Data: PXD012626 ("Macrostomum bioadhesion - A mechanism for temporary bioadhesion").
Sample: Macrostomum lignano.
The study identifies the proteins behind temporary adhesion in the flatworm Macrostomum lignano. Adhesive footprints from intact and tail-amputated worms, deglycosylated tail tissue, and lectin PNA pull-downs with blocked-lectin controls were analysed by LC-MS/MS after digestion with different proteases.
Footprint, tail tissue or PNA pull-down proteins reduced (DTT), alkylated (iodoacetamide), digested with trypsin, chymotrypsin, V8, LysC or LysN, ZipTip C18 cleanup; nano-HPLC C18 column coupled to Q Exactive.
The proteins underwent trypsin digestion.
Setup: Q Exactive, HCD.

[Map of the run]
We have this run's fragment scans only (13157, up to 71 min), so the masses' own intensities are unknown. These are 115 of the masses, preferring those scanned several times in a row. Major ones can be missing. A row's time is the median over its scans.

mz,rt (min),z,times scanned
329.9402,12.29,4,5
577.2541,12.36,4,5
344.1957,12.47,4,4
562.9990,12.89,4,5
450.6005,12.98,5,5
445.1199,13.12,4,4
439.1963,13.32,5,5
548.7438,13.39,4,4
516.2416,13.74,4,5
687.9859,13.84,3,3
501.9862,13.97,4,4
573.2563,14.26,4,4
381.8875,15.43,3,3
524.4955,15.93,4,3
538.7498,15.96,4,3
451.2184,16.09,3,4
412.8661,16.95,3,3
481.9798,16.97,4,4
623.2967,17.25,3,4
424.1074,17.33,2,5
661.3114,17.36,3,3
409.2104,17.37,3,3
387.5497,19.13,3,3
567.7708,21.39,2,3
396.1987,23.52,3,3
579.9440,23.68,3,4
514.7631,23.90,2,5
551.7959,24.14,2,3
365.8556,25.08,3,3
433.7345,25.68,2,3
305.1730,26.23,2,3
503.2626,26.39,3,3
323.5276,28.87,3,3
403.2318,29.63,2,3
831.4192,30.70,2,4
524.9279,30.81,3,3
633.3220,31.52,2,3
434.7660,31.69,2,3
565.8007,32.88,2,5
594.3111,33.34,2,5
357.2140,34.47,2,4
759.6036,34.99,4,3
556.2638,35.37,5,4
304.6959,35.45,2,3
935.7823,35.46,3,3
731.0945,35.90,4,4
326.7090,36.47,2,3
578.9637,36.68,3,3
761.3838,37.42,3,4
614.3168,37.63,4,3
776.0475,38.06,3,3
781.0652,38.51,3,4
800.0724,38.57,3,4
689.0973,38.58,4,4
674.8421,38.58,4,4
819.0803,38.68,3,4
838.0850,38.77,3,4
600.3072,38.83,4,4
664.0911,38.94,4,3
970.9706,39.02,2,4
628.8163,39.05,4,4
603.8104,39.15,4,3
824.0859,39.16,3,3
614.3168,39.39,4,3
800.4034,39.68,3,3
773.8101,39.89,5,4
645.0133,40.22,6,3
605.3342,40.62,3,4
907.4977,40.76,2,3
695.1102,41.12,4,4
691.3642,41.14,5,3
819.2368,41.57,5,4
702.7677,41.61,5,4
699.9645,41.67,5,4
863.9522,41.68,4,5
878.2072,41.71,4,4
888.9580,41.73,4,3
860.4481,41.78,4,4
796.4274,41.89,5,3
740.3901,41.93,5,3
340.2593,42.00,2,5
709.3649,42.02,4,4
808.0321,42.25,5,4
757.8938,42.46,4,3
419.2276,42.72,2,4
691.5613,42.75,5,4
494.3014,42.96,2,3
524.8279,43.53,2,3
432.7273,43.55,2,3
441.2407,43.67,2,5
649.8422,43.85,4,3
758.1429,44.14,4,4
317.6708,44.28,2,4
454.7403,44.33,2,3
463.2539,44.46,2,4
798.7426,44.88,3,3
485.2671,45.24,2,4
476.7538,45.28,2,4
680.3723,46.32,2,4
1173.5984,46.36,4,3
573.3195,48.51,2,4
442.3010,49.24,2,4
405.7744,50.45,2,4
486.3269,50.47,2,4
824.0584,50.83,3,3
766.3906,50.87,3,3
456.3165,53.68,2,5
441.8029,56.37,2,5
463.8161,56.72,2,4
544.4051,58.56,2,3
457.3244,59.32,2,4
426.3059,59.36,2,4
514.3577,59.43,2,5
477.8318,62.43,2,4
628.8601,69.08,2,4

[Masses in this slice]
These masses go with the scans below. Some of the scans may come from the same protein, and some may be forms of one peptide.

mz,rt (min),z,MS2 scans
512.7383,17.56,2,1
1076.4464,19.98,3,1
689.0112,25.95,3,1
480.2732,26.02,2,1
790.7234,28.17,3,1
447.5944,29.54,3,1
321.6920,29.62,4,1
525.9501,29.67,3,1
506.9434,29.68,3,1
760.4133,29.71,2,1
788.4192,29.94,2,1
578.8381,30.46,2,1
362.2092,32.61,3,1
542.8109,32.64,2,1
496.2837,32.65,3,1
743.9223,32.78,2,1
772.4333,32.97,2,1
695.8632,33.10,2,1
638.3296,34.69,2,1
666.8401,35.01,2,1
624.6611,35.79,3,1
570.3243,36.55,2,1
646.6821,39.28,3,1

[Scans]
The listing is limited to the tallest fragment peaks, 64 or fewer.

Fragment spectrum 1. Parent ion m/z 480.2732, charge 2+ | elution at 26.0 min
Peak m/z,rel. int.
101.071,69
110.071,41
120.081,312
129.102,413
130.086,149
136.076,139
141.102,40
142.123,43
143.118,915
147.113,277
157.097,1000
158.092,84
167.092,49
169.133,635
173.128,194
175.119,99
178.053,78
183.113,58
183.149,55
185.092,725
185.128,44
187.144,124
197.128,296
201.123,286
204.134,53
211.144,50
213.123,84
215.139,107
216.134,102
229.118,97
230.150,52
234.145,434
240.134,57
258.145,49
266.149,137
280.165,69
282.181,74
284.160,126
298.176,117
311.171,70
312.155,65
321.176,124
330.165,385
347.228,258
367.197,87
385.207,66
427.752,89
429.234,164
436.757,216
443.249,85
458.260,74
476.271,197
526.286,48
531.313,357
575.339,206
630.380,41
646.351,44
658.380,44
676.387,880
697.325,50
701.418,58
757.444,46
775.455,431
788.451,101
Peptide: SPVTVEISK (99%)
Explained peaks:
129.102 → y(1)-H2O
130.086 → y(1)-NH3
147.113 → y(1)
157.097 → a(2)
169.133 → internal PV-CO
173.128 → internal VT-CO
183.113 → internal VT-H2O
185.092 → b(2)
197.128 → internal PV
201.123 → internal VT
216.134 → y(2)-H2O
229.118 → internal VE
234.145 → y(2)
266.149 → b(3)-H2O
280.165 → internal PVT-H2O
284.160 → b(3)
298.176 → internal PVT
312.155 → internal TVE-H2O
330.165 → internal TVE
347.228 → y(3)
367.197 → b(4)-H2O
385.207 → b(4)
427.752 → y(8)-H2O++
429.234 → internal VTVE
436.757 → y(8)++
443.249 → internal TVEI
458.260 → y(4)-H2O
476.271 → y(4)
526.286 → internal PVTVE
575.339 → y(5)
658.380 → y(6)-H2O
676.387 → y(6)
757.444 → y(7)-H2O
775.455 → y(7)

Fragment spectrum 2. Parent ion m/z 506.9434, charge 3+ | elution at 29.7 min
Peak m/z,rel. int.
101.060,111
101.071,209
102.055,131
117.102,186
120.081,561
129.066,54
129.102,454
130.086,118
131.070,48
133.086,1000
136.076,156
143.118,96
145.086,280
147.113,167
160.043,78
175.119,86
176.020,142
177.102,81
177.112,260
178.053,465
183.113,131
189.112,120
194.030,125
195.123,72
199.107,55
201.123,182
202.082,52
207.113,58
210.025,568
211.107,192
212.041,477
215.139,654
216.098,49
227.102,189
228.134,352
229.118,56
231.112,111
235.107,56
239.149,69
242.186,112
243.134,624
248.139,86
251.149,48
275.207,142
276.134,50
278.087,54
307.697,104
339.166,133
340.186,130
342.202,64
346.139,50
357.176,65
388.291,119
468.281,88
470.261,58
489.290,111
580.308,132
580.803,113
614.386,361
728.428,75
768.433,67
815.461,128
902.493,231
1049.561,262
Peptide: IEVQFSSNPELKK (99%)
Explained peaks:
101.071 → imm. Q
102.055 → imm. E
120.081 → imm. F
129.102 → y(1)-H2O
130.086 → y(1)-NH3
147.113 → y(1)
215.139 → a(2)
243.134 → b(2)
275.207 → y(2)
307.697 → y(5)++
339.166 → internal EVQ-H2O
340.186 → internal PEL
342.202 → b(3)
357.176 → internal EVQ
388.291 → y(3)
468.281 → internal PELK
470.261 → b(4)
580.308 → y(10)-H2O++
580.803 → y(10)-NH3++
614.386 → y(5)
728.428 → y(6)
815.461 → y(7)
902.493 → y(8)
1049.561 → y(9)

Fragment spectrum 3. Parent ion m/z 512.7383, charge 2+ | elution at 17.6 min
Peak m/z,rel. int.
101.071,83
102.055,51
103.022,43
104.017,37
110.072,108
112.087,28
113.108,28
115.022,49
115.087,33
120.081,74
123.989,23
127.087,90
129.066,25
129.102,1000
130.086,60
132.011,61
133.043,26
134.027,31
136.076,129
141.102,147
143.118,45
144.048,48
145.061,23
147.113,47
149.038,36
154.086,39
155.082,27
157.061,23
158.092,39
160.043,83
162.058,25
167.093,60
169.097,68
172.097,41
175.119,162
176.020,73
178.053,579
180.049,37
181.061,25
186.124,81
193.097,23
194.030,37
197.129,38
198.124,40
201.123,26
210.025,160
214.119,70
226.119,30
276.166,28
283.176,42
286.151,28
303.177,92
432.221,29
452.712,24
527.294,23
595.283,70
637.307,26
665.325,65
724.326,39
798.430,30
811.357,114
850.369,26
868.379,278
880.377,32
Peptide: (cam)-VGSEYEQR (85%) / none of these (15%)
Explained peaks:
101.071 → imm. Q
102.055 → imm. E
112.087 → imm. R-NH3
129.102 → a(1)
136.076 → imm. Y
145.061 → internal GS
158.092 → y(1)-NH3
175.119 → y(1)
186.124 → a(2)
214.119 → b(2)
286.151 → y(2)-NH3
303.177 → y(2)
432.221 → y(3)
595.283 → y(4)
724.326 → y(5)
811.357 → y(6)
868.379 → y(7)

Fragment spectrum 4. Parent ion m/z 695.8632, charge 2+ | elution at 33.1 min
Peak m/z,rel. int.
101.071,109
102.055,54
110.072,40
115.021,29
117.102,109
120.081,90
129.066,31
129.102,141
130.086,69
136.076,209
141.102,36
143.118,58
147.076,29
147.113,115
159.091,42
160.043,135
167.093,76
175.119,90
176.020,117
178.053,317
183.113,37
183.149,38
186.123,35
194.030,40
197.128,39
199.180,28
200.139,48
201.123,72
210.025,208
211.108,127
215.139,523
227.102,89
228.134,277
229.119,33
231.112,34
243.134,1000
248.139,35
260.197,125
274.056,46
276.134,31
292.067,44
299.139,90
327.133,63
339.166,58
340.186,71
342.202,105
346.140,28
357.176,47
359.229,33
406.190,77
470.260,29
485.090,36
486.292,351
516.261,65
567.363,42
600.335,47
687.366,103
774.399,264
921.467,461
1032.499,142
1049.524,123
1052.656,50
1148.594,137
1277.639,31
Compared with scan 2, this peptide measures about 128.10 Da lighter. Shared peaks include that scan's b(2), b(3), b(4) and y(1). Moved by the same mass: that scan's y(3) to 260.197 (y(2) here), y(5) to 486.292 (y(4) here), y(6) to 600.335 (y(5) here), y(7) to 687.366 (y(6) here), y(8) to 774.399 (y(7) here).
Peptide: IEVQFSSNPELK (99%)
Explained peaks:
101.071 → imm. Q
102.055 → imm. E
120.081 → imm. F
129.102 → y(1)-H2O
130.086 → y(1)-NH3
147.113 → y(1)
200.139 → internal VQ-CO
201.123 → internal EV-CO
211.108 → internal EV-H2O
215.139 → a(2)
227.102 → internal PE
228.134 → internal VQ
229.119 → internal EV
243.134 → b(2)
248.139 → internal QF-CO
260.197 → y(2)
276.134 → internal QF
339.166 → internal EVQ-H2O
340.186 → internal PEL
342.202 → b(3)
357.176 → internal EVQ
470.260 → b(4)
486.292 → y(4)
516.261 → y(9)-H2O++
600.335 → y(5)
687.366 → y(6)
774.399 → y(7)
921.467 → y(8)
1032.499 → y(9)-NH3
1049.524 → y(9)
1148.594 → y(10)
1277.639 → y(11)

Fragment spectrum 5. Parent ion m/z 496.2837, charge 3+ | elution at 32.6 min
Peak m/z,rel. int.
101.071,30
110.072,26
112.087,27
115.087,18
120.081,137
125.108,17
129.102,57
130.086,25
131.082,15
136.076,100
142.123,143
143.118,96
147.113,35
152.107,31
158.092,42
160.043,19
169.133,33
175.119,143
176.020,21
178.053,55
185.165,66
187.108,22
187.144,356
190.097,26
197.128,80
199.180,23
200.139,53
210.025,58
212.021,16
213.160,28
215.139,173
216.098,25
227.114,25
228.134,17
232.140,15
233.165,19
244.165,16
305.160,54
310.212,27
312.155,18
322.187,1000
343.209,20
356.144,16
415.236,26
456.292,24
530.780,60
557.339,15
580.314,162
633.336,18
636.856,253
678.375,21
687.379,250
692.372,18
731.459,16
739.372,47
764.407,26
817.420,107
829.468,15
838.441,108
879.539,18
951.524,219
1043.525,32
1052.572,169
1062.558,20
Peptide: ITIVSRPSPVDFR (99%)
Explained peaks:
112.087 → imm. R-NH3
120.081 → imm. F
158.092 → y(1)-NH3
175.119 → y(1)
185.165 → internal IV-CO
187.108 → internal VS
187.144 → a(2)
197.128 → b(2)-H2O
213.160 → internal IV
215.139 → b(2)
305.160 → y(2)-NH3
310.212 → b(3)-H2O
312.155 → internal PVD
322.187 → y(2)
343.209 → internal VSR
456.292 → internal IVSR
530.780 → y(9)++
580.314 → y(10)++
633.336 → y(5)
636.856 → y(11)++
678.375 → y(12)-H2O++
687.379 → y(12)++
817.420 → y(7)
1043.525 → y(9)-NH3

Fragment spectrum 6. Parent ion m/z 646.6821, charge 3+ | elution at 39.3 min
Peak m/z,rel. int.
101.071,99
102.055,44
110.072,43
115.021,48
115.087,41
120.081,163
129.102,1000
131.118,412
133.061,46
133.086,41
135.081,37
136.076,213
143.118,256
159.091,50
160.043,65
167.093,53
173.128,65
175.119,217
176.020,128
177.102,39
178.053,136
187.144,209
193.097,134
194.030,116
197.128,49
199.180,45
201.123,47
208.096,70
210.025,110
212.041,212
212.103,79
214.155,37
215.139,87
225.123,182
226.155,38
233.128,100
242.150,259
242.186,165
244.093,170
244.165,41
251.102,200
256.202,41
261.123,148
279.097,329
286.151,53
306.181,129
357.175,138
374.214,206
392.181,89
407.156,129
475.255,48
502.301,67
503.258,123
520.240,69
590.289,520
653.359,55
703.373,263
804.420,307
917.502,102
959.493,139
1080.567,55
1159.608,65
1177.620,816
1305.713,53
Peptide: IQDYLKPYLTLSEAQR (99%)
Explained peaks:
101.071 → imm. Q
102.055 → imm. E
136.076 → imm. Y
175.119 → y(1)
214.155 → a(2)
225.123 → b(2)-NH3
242.150 → b(2)
286.151 → y(2)-NH3
357.175 → b(3)
374.214 → y(3)
392.181 → internal DYL
407.156 → internal QDY
475.255 → internal PYLT
502.301 → internal YLKP
503.258 → y(4)
520.240 → b(4)
590.289 → y(5)
653.359 → y(11)++
703.373 → y(6)
804.420 → y(7)
917.502 → y(8)
1080.567 → y(9)
1159.608 → y(10)-H2O
1177.620 → y(10)
1305.713 → y(11)

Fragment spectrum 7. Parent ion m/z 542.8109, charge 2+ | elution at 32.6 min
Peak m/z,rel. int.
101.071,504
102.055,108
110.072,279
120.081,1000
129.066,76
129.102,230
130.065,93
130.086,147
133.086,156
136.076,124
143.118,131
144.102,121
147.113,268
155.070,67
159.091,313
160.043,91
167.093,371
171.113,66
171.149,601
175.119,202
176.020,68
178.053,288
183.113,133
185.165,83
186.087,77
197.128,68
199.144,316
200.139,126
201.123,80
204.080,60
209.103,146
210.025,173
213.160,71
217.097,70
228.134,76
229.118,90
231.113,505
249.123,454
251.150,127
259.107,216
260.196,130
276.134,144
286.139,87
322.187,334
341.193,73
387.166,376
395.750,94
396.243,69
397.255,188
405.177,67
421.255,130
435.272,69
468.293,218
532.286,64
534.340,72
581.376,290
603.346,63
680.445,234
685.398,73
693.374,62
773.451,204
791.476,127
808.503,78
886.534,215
Peptide: EFQVLAHIK (99%)
Explained peaks:
101.071 → imm. Q
102.055 → a(1)
110.072 → imm. H
120.081 → imm. F
129.102 → y(1)-H2O
130.086 → y(1)-NH3
147.113 → y(1)
249.123 → a(2)
259.107 → b(2)-H2O
260.196 → y(2)
322.187 → internal LAH
387.166 → b(3)-H2O
396.243 → y(7)-NH3++
397.255 → y(3)
405.177 → b(3)
421.255 → internal VLAH
435.272 → internal LAHI
468.293 → y(4)
581.376 → y(5)
680.445 → y(6)
791.476 → y(7)-NH3
808.503 → y(7)

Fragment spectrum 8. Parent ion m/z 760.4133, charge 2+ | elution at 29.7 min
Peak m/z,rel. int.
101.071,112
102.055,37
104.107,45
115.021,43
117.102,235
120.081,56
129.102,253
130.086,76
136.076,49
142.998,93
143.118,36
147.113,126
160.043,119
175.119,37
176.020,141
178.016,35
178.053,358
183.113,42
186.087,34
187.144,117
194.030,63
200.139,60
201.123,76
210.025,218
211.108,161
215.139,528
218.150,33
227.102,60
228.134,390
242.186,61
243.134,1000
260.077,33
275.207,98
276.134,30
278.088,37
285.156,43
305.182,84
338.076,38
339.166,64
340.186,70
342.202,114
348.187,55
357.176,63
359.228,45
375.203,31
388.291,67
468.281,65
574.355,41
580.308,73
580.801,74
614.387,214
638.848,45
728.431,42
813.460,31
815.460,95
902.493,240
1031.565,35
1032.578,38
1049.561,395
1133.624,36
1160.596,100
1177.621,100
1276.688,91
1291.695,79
Peptide: IEVQFSSNPELKK via the M+1 peak (99%)
Explained peaks:
101.071 → imm. Q
102.055 → imm. E
120.081 → imm. F
129.102 → y(1)-H2O
130.086 → y(1)-NH3
147.113 → y(1)
200.139 → internal VQ-CO
215.139 → a(2)
227.102 → internal PE
228.134 → internal VQ
242.186 → internal LK
243.134 → b(2)
275.207 → y(2)
276.134 → internal QF
339.166 → internal EVQ-H2O
340.186 → internal PEL
342.202 → b(3)
357.176 → internal EVQ
375.203 → internal VQF
388.291 → y(3)
468.281 → internal PELK
580.308 → y(10)-H2O++
580.801 → y(10)-NH3++
614.387 → y(5)
638.848 → y(11)++
728.431 → y(6)
815.460 → y(7)
902.493 → y(8)
1049.561 → y(9)
1160.596 → y(10)-NH3
1177.621 → y(10)
1276.688 → y(11)

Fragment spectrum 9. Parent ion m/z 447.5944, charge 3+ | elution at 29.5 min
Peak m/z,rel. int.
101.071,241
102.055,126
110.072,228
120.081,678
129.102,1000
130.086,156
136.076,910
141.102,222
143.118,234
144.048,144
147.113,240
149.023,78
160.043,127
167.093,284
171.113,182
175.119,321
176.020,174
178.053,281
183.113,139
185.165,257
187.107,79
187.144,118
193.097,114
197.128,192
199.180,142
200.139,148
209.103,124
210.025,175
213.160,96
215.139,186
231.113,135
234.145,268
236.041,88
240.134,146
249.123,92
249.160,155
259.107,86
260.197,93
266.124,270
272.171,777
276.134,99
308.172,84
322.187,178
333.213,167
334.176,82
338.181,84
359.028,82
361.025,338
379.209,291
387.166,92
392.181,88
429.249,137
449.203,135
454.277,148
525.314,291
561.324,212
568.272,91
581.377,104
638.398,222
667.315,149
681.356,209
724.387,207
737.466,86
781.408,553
Peptide: AKEFQVLAH(cam)IK (75%) / none of these (25%)
Explained peaks:
101.071 → imm. Q
102.055 → imm. E
110.072 → imm. H
120.081 → imm. F
129.102 → y(1)-H2O
130.086 → y(1)-NH3
147.113 → y(1)
183.113 → b(2)-NH3
200.139 → b(2)
260.197 → y(2)
454.277 → y(3)
525.314 → y(4)
638.398 → y(5)
737.466 → y(6)

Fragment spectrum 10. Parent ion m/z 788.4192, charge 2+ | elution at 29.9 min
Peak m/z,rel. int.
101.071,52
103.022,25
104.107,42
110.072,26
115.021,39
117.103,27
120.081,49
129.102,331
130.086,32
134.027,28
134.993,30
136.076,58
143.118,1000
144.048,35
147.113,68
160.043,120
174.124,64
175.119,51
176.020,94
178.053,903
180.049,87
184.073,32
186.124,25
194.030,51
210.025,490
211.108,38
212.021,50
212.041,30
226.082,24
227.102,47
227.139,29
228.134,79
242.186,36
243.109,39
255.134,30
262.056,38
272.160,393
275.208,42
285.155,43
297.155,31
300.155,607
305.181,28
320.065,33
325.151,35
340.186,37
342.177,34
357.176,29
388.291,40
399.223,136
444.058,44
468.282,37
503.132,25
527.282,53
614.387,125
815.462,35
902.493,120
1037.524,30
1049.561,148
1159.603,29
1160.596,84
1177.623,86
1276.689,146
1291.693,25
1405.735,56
Relative to scan 2, the neutral mass is about 57.02 Da heavier. Shared peaks include scan 2's y(1), y(2), y(3), y(5), y(7), y(8) and y(9). Shifted by that mass: scan 2's b(2) to 300.155, b(3) to 399.223, b(4) to 527.282.
Peptide: (cam)-IEVQFSSNPELKK (85%) / none of these (15%)
Explained peaks:
101.071 → imm. Q
120.081 → imm. F
129.102 → y(1)-H2O
130.086 → y(1)-NH3
143.118 → a(1)
147.113 → y(1)
227.102 → internal PE
228.134 → internal VQ
242.186 → internal LK
272.160 → a(2)
275.208 → y(2)
300.155 → b(2)
340.186 → internal PEL
357.176 → internal EVQ
388.291 → y(3)
399.223 → b(3)
468.282 → internal PELK
527.282 → b(4)
614.387 → y(5)
815.462 → y(7)
902.493 → y(8)
1049.561 → y(9)
1159.603 → y(10)-H2O
1160.596 → y(10)-NH3
1177.623 → y(10)
1276.689 → y(11)
1405.735 → y(12)

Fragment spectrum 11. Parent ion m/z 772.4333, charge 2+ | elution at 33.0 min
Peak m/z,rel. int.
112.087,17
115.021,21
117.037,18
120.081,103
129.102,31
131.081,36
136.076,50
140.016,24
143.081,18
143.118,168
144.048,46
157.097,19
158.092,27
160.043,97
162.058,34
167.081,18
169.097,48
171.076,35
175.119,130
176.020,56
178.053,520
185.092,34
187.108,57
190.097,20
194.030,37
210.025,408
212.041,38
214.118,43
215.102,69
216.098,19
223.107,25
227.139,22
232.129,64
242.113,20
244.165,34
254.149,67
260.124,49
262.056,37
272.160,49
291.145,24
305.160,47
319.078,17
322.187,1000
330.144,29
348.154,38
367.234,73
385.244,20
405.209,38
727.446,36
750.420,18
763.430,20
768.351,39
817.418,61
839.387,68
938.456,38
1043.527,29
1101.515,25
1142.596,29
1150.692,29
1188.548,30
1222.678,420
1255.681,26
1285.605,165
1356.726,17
Peptide: (cam)-ITIVSRPSPVDFR (40%) / none of these (60%)
Explained peaks:
112.087 → imm. R-NH3
120.081 → imm. F
143.118 → a(1)
157.097 → internal PS-CO
158.092 → y(1)-NH3
167.081 → internal PS-H2O
169.097 → internal VS-H2O
175.119 → y(1)
185.092 → internal PS
187.108 → internal VS
215.102 → internal VD
244.165 → a(2)
254.149 → b(2)-H2O
272.160 → b(2)
305.160 → y(2)-NH3
322.187 → y(2)
367.234 → b(3)-H2O
385.244 → b(3)
727.446 → b(6)
763.430 → p-H2O++
817.418 → y(7)
1043.527 → y(9)-NH3
1142.596 → y(10)-NH3
1222.678 → b(11)
1255.681 → y(11)-NH3
1356.726 → y(12)-NH3

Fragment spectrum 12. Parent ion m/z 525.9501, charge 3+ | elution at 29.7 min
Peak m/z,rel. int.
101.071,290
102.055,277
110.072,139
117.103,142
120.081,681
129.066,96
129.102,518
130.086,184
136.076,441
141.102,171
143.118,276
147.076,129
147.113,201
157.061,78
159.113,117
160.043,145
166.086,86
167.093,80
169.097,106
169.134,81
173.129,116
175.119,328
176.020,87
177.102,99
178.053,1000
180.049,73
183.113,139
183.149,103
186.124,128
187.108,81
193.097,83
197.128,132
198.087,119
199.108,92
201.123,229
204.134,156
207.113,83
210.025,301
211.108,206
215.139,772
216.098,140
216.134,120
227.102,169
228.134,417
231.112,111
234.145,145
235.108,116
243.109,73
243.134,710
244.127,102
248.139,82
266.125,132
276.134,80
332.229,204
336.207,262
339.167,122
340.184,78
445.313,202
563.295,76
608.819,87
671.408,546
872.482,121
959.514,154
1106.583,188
Against scan 2, the neutral mass is about 57.02 Da heavier. Shared peaks include that scan's b(2) and y(1). Moved by the same mass, divided by the ion's charge: scan 2's y(2) to 332.229, y(3) to 445.313, y(5) to 671.408, y(5)++ to 336.207, y(7) to 872.482.
Peptide: IEVQFSSNPELK(cam)K (70%) / none of these (30%)
Explained peaks:
101.071 → imm. Q
102.055 → imm. E
120.081 → imm. F
129.102 → y(1)-H2O
130.086 → y(1)-NH3
147.113 → y(1)
215.139 → a(2)
243.134 → b(2)
332.229 → y(2)
336.207 → y(5)++
340.184 → internal PEL
445.313 → y(3)
608.819 → y(10)-H2O++
671.408 → y(5)
872.482 → y(7)
959.514 → y(8)
1106.583 → y(9)

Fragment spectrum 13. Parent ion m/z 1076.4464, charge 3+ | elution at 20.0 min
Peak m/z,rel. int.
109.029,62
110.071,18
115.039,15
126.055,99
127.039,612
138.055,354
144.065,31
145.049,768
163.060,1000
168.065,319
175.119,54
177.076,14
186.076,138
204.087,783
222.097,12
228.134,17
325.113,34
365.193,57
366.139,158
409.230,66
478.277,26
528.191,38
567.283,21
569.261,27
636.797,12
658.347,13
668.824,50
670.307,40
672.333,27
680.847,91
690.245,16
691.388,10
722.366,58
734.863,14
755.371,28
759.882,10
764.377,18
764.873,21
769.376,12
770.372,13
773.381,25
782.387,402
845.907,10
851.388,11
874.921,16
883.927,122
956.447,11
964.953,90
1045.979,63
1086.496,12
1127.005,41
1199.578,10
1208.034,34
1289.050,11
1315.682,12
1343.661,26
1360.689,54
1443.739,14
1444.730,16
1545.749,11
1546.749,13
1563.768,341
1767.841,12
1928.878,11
Peptide: VQHLN(HexNAc2Hex9)VTC(cam)PHR via the M+2 peak (90%)
Explained peaks:
110.071 → imm. H
138.055 → oxonium HexNAc fragment
144.065 → oxonium HexNAc fragment
168.065 → oxonium HexNAc-2H2O
175.119 → y(1)
186.076 → oxonium HexNAc-H2O
204.087 → oxonium HexNAc
228.134 → b(2)
365.193 → b(3)
366.139 → oxonium HexHexNAc
409.230 → y(3)
478.277 → b(4)
528.191 → oxonium Hex2HexNAc
567.283 → y(9)++
569.261 → y(4)
670.307 → y(5)
680.847 → Y0++
691.388 → b(6)
769.376 → y(6)
782.387 → Y1++
883.927 → Y2++
964.953 → Y3++
1045.979 → Y4++
1127.005 → Y5++
1360.689 → Y0
1563.768 → Y1

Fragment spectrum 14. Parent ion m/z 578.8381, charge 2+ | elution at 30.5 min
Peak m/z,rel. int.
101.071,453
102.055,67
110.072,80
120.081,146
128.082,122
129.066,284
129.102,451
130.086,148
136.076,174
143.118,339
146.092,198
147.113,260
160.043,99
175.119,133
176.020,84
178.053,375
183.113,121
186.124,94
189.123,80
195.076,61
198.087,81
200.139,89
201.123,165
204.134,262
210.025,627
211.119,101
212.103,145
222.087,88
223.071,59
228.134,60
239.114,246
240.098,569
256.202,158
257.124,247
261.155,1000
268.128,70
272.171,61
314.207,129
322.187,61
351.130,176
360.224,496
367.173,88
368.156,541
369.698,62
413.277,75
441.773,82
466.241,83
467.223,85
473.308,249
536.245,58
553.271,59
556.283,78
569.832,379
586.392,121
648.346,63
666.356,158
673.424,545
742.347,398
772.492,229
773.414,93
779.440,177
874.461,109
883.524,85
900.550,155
Peptide: QQQVSLLVGGK (99%)
Explained peaks:
101.071 → a(1)
129.102 → y(1)-H2O
130.086 → y(1)-NH3
147.113 → y(1)
183.113 → internal SL-H2O
186.124 → y(2)-H2O
200.139 → internal QV-CO
201.123 → internal SL
204.134 → y(2)
228.134 → internal QV
239.114 → b(2)-H2O
240.098 → b(2)-NH3
257.124 → b(2)
261.155 → y(3)
314.207 → internal SLL
360.224 → y(4)
367.173 → b(3)-H2O
368.156 → b(3)-NH3
413.277 → internal VSLL
441.773 → y(9)-H2O++
466.241 → b(4)-H2O
467.223 → b(4)-NH3
473.308 → y(5)
553.271 → b(5)-H2O
569.832 → p-H2O++
586.392 → y(6)
666.356 → b(6)-H2O
673.424 → y(7)
772.492 → y(8)
779.440 → b(7)-H2O
883.524 → y(9)-NH3
900.550 → y(9)

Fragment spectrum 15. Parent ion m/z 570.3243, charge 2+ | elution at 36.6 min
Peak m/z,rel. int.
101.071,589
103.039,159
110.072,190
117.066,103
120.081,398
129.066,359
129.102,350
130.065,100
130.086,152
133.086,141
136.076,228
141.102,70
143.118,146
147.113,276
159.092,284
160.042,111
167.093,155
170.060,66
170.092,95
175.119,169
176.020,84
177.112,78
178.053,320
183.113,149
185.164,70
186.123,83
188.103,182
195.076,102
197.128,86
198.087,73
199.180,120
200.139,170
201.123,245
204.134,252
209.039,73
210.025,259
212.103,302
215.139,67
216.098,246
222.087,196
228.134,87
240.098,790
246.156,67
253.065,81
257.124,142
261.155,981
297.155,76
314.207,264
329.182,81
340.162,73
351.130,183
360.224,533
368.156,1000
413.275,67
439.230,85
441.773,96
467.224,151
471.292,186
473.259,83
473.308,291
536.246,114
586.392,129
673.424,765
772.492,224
Against scan 14, this peptide measures about 17.03 Da lighter. Recurring here: that scan's y(1), y(2), y(3), y(4), y(5), y(6), y(7) and y(8). Shifted by that mass: scan 14's b(2) to 240.098.
Peptide: (pyro)-QQQVSLLVGGK (99%)
Explained peaks:
101.071 → imm. Q
129.102 → y(1)-H2O
130.086 → y(1)-NH3
147.113 → y(1)
183.113 → internal SL-H2O
186.123 → y(2)-H2O
200.139 → internal QV-CO
201.123 → internal SL
204.134 → y(2)
212.103 → a(2)
222.087 → b(2)-H2O
228.134 → internal QV
240.098 → b(2)
257.124 → internal QQ
261.155 → y(3)
314.207 → internal SLL
340.162 → a(3)
351.130 → b(3)-NH3
360.224 → y(4)
368.156 → b(3)
413.275 → internal VSLL
439.230 → a(4)
441.773 → y(9)-H2O++
467.224 → b(4)
473.308 → y(5)
536.246 → b(5)-H2O
586.392 → y(6)
673.424 → y(7)
772.492 → y(8)

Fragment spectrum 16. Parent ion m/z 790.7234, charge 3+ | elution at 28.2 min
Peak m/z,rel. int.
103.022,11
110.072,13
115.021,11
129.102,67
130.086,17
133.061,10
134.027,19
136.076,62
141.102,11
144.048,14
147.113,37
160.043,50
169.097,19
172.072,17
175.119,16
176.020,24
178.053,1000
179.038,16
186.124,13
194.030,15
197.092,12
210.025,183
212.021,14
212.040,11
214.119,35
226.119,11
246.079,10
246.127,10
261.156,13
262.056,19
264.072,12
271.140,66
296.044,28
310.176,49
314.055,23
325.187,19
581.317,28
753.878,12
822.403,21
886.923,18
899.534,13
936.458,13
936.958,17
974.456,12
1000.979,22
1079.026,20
Peptide: VNGVEVEHSEEPREEVQIYK (99%)
Explained peaks:
110.072 → imm. H
129.102 → y(1)-H2O
130.086 → y(1)-NH3
136.076 → imm. Y
147.113 → y(1)
186.124 → a(2)
197.092 → b(2)-NH3
214.119 → b(2)
271.140 → b(3)
310.176 → y(2)
581.317 → y(9)++
753.878 → y(12)++
822.403 → y(13)++
886.923 → y(14)++
936.458 → y(15)++
936.958 → y(15)++ isotope
974.456 → b(17)++
1000.979 → y(16)++
1079.026 → y(18)++

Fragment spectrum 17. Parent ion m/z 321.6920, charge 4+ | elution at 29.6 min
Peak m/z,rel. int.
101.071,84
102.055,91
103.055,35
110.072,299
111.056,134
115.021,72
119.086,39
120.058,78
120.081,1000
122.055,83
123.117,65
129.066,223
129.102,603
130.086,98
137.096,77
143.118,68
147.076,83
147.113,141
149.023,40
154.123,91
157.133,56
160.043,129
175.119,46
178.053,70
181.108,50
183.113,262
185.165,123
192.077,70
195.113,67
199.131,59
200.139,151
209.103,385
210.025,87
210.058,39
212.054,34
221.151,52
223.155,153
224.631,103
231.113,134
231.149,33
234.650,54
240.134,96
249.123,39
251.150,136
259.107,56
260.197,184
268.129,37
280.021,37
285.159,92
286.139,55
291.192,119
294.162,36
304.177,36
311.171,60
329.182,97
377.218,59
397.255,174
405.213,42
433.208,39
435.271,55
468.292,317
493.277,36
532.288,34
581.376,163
Against scan 7, the neutral mass is about 199.13 Da heavier. Shared peaks include scan 7's y(1), y(2), y(3), y(4) and y(5).
Peptide: AKEFQVLAHIK (99%)
Explained peaks:
101.071 → imm. Q
102.055 → imm. E
110.072 → imm. H
120.081 → imm. F
129.102 → y(1)-H2O
130.086 → y(1)-NH3
147.113 → y(1)
181.108 → internal AH-CO
183.113 → b(2)-NH3
199.131 → y(3)++
200.139 → b(2)
209.103 → internal AH
223.155 → internal HI-CO
234.650 → y(4)++
251.150 → internal HI
260.197 → y(2)
291.192 → y(5)++
311.171 → b(3)-H2O
329.182 → b(3)
397.255 → y(3)
405.213 → internal KEF
435.271 → internal LAHI
468.292 → y(4)
581.376 → y(5)

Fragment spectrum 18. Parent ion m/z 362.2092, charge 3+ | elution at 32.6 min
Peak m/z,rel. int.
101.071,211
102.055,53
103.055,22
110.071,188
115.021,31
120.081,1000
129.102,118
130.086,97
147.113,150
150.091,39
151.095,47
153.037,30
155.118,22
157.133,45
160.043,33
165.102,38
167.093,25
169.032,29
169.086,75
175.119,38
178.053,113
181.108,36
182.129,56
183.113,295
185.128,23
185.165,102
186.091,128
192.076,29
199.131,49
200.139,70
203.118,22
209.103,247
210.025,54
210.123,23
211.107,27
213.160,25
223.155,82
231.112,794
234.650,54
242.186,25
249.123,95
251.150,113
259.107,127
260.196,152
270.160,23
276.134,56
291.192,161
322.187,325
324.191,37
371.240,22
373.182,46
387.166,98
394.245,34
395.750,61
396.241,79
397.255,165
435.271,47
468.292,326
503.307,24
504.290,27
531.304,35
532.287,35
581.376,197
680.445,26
Same neutral mass as scan 7, at another charge and at about the same time. Recurring here: scan 7's y(1), y(2), y(3), y(4), y(5) and y(6).
Peptide: EFQVLAHIK (99%)
Explained peaks:
101.071 → imm. Q
102.055 → a(1)
110.071 → imm. H
120.081 → imm. F
129.102 → y(1)-H2O
130.086 → y(1)-NH3
147.113 → y(1)
157.133 → internal LA-CO
181.108 → internal AH-CO
185.128 → internal LA
185.165 → internal VL-CO
199.131 → y(3)++
209.103 → internal AH
213.160 → internal VL
223.155 → internal HI-CO
234.650 → y(4)++
242.186 → y(2)-H2O
249.123 → a(2)
251.150 → internal HI
259.107 → b(2)-H2O
260.196 → y(2)
276.134 → internal FQ
291.192 → y(5)++
322.187 → internal LAH
387.166 → b(3)-H2O
396.241 → y(7)-NH3++
397.255 → y(3)
435.271 → internal LAHI
468.292 → y(4)
581.376 → y(5)
680.445 → y(6)

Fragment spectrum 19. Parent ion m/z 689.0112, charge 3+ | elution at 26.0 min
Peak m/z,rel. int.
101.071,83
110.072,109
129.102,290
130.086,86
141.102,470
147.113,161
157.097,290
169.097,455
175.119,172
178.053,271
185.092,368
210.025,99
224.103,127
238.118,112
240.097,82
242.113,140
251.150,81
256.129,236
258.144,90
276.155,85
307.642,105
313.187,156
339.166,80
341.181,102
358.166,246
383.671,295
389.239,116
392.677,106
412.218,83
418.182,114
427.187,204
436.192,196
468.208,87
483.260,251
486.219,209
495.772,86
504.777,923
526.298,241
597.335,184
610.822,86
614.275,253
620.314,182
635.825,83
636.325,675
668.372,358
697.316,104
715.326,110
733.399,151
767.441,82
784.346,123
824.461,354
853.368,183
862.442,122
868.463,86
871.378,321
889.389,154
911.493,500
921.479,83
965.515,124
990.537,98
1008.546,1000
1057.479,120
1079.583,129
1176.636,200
Peptide: PASTEQTSSPAPSGVAAHLEK (99%)
Explained peaks:
101.071 → imm. Q
110.072 → imm. H
129.102 → y(1)-H2O
130.086 → y(1)-NH3
141.102 → a(2)
147.113 → y(1)
157.097 → internal GV
169.097 → b(2)
185.092 → internal SP
224.103 → internal PSG-H2O
238.118 → b(3)-H2O
242.113 → internal PSG
251.150 → internal HL
256.129 → b(3)
258.144 → y(2)-H2O
276.155 → y(2)
339.166 → b(4)-H2O
341.181 → internal PSGV
389.239 → y(3)
412.218 → internal PSGVA
468.208 → b(5)-H2O
486.219 → b(5)
495.772 → y(10)-H2O++
504.777 → y(10)++
526.298 → y(4)
597.335 → y(5)
614.275 → b(6)
668.372 → y(6)
697.316 → b(7)-H2O
715.326 → b(7)
767.441 → y(7)
784.346 → b(8)-H2O
824.461 → y(8)
871.378 → b(9)-H2O
889.389 → b(9)
911.493 → y(9)
990.537 → y(10)-H2O
1008.546 → y(10)
1057.479 → b(11)
1079.583 → y(11)
1176.636 → y(12)

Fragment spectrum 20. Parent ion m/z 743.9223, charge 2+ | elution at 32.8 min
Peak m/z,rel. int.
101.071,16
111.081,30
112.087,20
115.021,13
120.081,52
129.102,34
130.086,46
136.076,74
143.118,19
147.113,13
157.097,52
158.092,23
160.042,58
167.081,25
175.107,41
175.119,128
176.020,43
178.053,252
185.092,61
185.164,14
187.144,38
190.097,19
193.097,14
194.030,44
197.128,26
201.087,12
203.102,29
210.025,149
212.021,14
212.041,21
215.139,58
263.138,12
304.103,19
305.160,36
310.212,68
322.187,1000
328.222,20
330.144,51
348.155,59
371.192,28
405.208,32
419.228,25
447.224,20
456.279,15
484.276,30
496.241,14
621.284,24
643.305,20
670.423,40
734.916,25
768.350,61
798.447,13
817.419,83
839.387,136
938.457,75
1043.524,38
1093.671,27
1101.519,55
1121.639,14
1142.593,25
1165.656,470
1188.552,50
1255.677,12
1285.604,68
The same neutral mass as scan 5, in a different charge state and at about the same time. The peaks in common include that scan's b(2), y(1), y(2) and y(7).
Peptide: ITIVSRPSPVDFR (90%)
Explained peaks:
112.087 → imm. R-NH3
120.081 → imm. F
157.097 → internal PS-CO
158.092 → y(1)-NH3
167.081 → internal PS-H2O
175.119 → y(1)
185.092 → internal PS
187.144 → a(2)
197.128 → b(2)-H2O
215.139 → b(2)
305.160 → y(2)-NH3
310.212 → b(3)-H2O
322.187 → y(2)
328.222 → b(3)
496.241 → internal PSPVD
643.305 → internal PSPVDF
670.423 → b(6)
734.916 → p-H2O++
817.419 → y(7)
1043.524 → y(9)-NH3
1142.593 → y(10)-NH3
1165.656 → b(11)
1255.677 → y(11)-NH3

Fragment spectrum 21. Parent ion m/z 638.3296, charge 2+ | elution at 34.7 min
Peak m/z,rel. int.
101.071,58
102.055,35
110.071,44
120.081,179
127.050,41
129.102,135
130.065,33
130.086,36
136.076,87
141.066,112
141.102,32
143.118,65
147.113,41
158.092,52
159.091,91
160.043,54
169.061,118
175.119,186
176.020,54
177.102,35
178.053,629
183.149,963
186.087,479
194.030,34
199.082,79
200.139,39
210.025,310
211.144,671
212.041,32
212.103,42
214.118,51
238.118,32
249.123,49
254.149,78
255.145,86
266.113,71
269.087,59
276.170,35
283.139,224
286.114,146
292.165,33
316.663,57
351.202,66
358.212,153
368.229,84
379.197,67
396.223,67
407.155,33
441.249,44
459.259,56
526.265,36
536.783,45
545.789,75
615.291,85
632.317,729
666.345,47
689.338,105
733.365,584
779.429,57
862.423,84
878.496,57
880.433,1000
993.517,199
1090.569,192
Peptide: ANPLFTPSC(cam)IR (99%)
Explained peaks:
120.081 → imm. F
158.092 → a(2)
169.061 → b(2)-NH3
175.119 → y(1)
183.149 → internal PL-CO
186.087 → b(2)
211.144 → internal PL
212.103 → internal NP
249.123 → internal FT
255.145 → a(3)
266.113 → b(3)-NH3
283.139 → b(3)
316.663 → y(5)++
358.212 → internal PLF
368.229 → a(4)
379.197 → b(4)-NH3
396.223 → b(4)
459.259 → internal PLFT
526.265 → b(5)-NH3
536.783 → y(9)-H2O++
545.789 → y(9)++
615.291 → y(5)-NH3
632.317 → y(5)
733.365 → y(6)
862.423 → y(7)-H2O
880.433 → y(7)
993.517 → y(8)
1090.569 → y(9)

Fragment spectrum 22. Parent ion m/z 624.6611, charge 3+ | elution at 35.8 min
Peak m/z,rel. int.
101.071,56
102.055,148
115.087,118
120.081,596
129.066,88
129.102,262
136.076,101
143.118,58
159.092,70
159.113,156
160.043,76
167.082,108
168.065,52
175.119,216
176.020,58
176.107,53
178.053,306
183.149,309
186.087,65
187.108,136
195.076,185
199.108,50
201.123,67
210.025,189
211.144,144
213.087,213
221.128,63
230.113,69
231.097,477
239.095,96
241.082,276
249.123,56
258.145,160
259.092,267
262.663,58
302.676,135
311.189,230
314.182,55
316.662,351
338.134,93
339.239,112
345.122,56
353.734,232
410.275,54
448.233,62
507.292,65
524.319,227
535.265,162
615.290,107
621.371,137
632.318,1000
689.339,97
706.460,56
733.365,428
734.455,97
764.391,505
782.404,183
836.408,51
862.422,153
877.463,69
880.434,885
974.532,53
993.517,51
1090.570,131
Against scan 21, the neutral mass is about 596.32 Da heavier. The peaks in common include that scan's y(1), y(5), y(5)++, y(6), y(7), y(8) and y(9). Moved by the same mass: scan 21's b(2) to 782.404 (b(7) here).
Peptide: EEPLKANPLFTPSC(cam)IR (99%)
Explained peaks:
102.055 → a(1)
120.081 → imm. F
175.119 → y(1)
183.149 → internal PL-CO
186.087 → internal AN
199.108 → internal TP
211.144 → internal PL
221.128 → internal FT-CO
231.097 → a(2)
241.082 → b(2)-H2O
249.123 → internal FT
259.092 → b(2)
314.182 → internal KAN
316.662 → y(5)++
338.134 → b(3)-H2O
339.239 → internal PLK
345.122 → internal PSC(cam)
410.275 → internal PLKA
448.233 → y(3)
524.319 → internal PLKAN
535.265 → y(4)
615.290 → y(5)-NH3
621.371 → internal PLKANP
632.318 → y(5)
733.365 → y(6)
764.391 → b(7)-H2O
782.404 → b(7)
862.422 → b(8)-NH3
880.434 → y(7)
974.532 → b(9)-H2O
993.517 → y(8)
1090.570 → y(9)

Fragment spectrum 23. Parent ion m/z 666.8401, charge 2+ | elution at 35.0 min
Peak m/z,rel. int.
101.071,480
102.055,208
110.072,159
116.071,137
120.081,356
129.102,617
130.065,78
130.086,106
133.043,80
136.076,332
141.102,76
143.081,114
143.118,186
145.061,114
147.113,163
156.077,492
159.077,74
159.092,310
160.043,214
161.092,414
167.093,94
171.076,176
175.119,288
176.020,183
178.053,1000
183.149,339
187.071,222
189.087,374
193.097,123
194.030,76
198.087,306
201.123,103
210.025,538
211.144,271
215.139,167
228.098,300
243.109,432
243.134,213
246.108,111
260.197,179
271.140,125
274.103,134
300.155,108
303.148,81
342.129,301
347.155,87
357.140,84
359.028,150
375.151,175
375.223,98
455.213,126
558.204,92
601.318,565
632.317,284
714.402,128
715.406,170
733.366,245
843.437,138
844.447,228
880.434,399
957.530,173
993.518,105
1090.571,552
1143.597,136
Relative to scan 21, the neutral mass is about 57.02 Da heavier. Recurring here: scan 21's y(1), y(5), y(6), y(7), y(8) and y(9). Shifted by that mass: that scan's b(2) to 243.109.
Peptide: (cam)-ANPLFTPSC(cam)IR (70%) / none of these (30%)
Explained peaks:
101.071 → a(1)
120.081 → imm. F
133.043 → imm. C(cam)
175.119 → y(1)
243.109 → b(2)
632.317 → y(5)
733.366 → y(6)
880.434 → y(7)
993.518 → y(8)
1090.571 → y(9)

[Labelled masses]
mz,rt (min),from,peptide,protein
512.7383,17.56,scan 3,(cam)-VGSEYEQR,VWFD domain-containing protein (A0A267G4B8)
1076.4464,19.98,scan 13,VQHLN(HexNAc2Hex9)VTC(cam)PHR via the M+2 peak,VWFD domain-containing protein (A0A267G4B8)
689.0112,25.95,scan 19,PASTEQTSSPAPSGVAAHLEK,VWFD domain-containing protein (A0A267G4B8)
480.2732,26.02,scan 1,SPVTVEISK,VWFD domain-containing protein (A0A267G4B8)
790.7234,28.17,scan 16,VNGVEVEHSEEPREEVQIYK,VWFD domain-containing protein (A0A267G4B8)
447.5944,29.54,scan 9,AKEFQVLAH(cam)IK (uncertain),"VWFD domain-containing protein (A0A267G4B8), if the peptide is right"
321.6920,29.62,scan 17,AKEFQVLAHIK,VWFD domain-containing protein (A0A267G4B8)
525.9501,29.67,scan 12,IEVQFSSNPELK(cam)K (uncertain),"VWFD domain-containing protein (A0A267G4B8), if the peptide is right"
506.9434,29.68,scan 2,IEVQFSSNPELKK,VWFD domain-containing protein (A0A267G4B8)
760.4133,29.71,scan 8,IEVQFSSNPELKK via the M+1 peak,VWFD domain-containing protein (A0A267G4B8)
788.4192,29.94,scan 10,(cam)-IEVQFSSNPELKK,VWFD domain-containing protein (A0A267G4B8)
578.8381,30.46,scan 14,QQQVSLLVGGK,VWFD domain-containing protein (A0A267G4B8)
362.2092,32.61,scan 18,EFQVLAHIK,VWFD domain-containing protein (A0A267G4B8)
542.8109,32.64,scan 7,EFQVLAHIK,VWFD domain-containing protein (A0A267G4B8)
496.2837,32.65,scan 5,ITIVSRPSPVDFR,VWFD domain-containing protein (A0A267G4B8)
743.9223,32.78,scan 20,ITIVSRPSPVDFR,VWFD domain-containing protein (A0A267G4B8)
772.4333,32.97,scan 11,(cam)-ITIVSRPSPVDFR (only a guess),"VWFD domain-containing protein (A0A267G4B8), if the peptide is right"
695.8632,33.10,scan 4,IEVQFSSNPELK,VWFD domain-containing protein (A0A267G4B8)
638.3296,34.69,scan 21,ANPLFTPSC(cam)IR,VWFD domain-containing protein (A0A267G4B8)
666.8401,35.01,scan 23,(cam)-ANPLFTPSC(cam)IR (uncertain),"VWFD domain-containing protein (A0A267G4B8), if the peptide is right"
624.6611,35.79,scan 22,EEPLKANPLFTPSC(cam)IR,VWFD domain-containing protein (A0A267G4B8)
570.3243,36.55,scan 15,(pyro)-QQQVSLLVGGK,VWFD domain-containing protein (A0A267G4B8)
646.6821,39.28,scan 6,IQDYLKPYLTLSEAQR,VWFD domain-containing protein (A0A267G4B8)

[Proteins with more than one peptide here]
- Scans 1, 2, 3, 4, 5, 6, 7, 8, 10, 13, 14, 15, 16, 17, 18, 19, 20, 21 and 22: 14 peptides of VWFD domain-containing protein (BOX15_Mlig008746g5, A0A267G4B8). These scans cover residues 1310-1322, 1354-1369, 1407-1422, 1429-1452, 1530-1540, 1577-1596, 1604-1612, 1627-1637, 1793-1800 and 1806-1826 of its 2152 residues. Scans 9, 11, 12 and 23 may belong here too.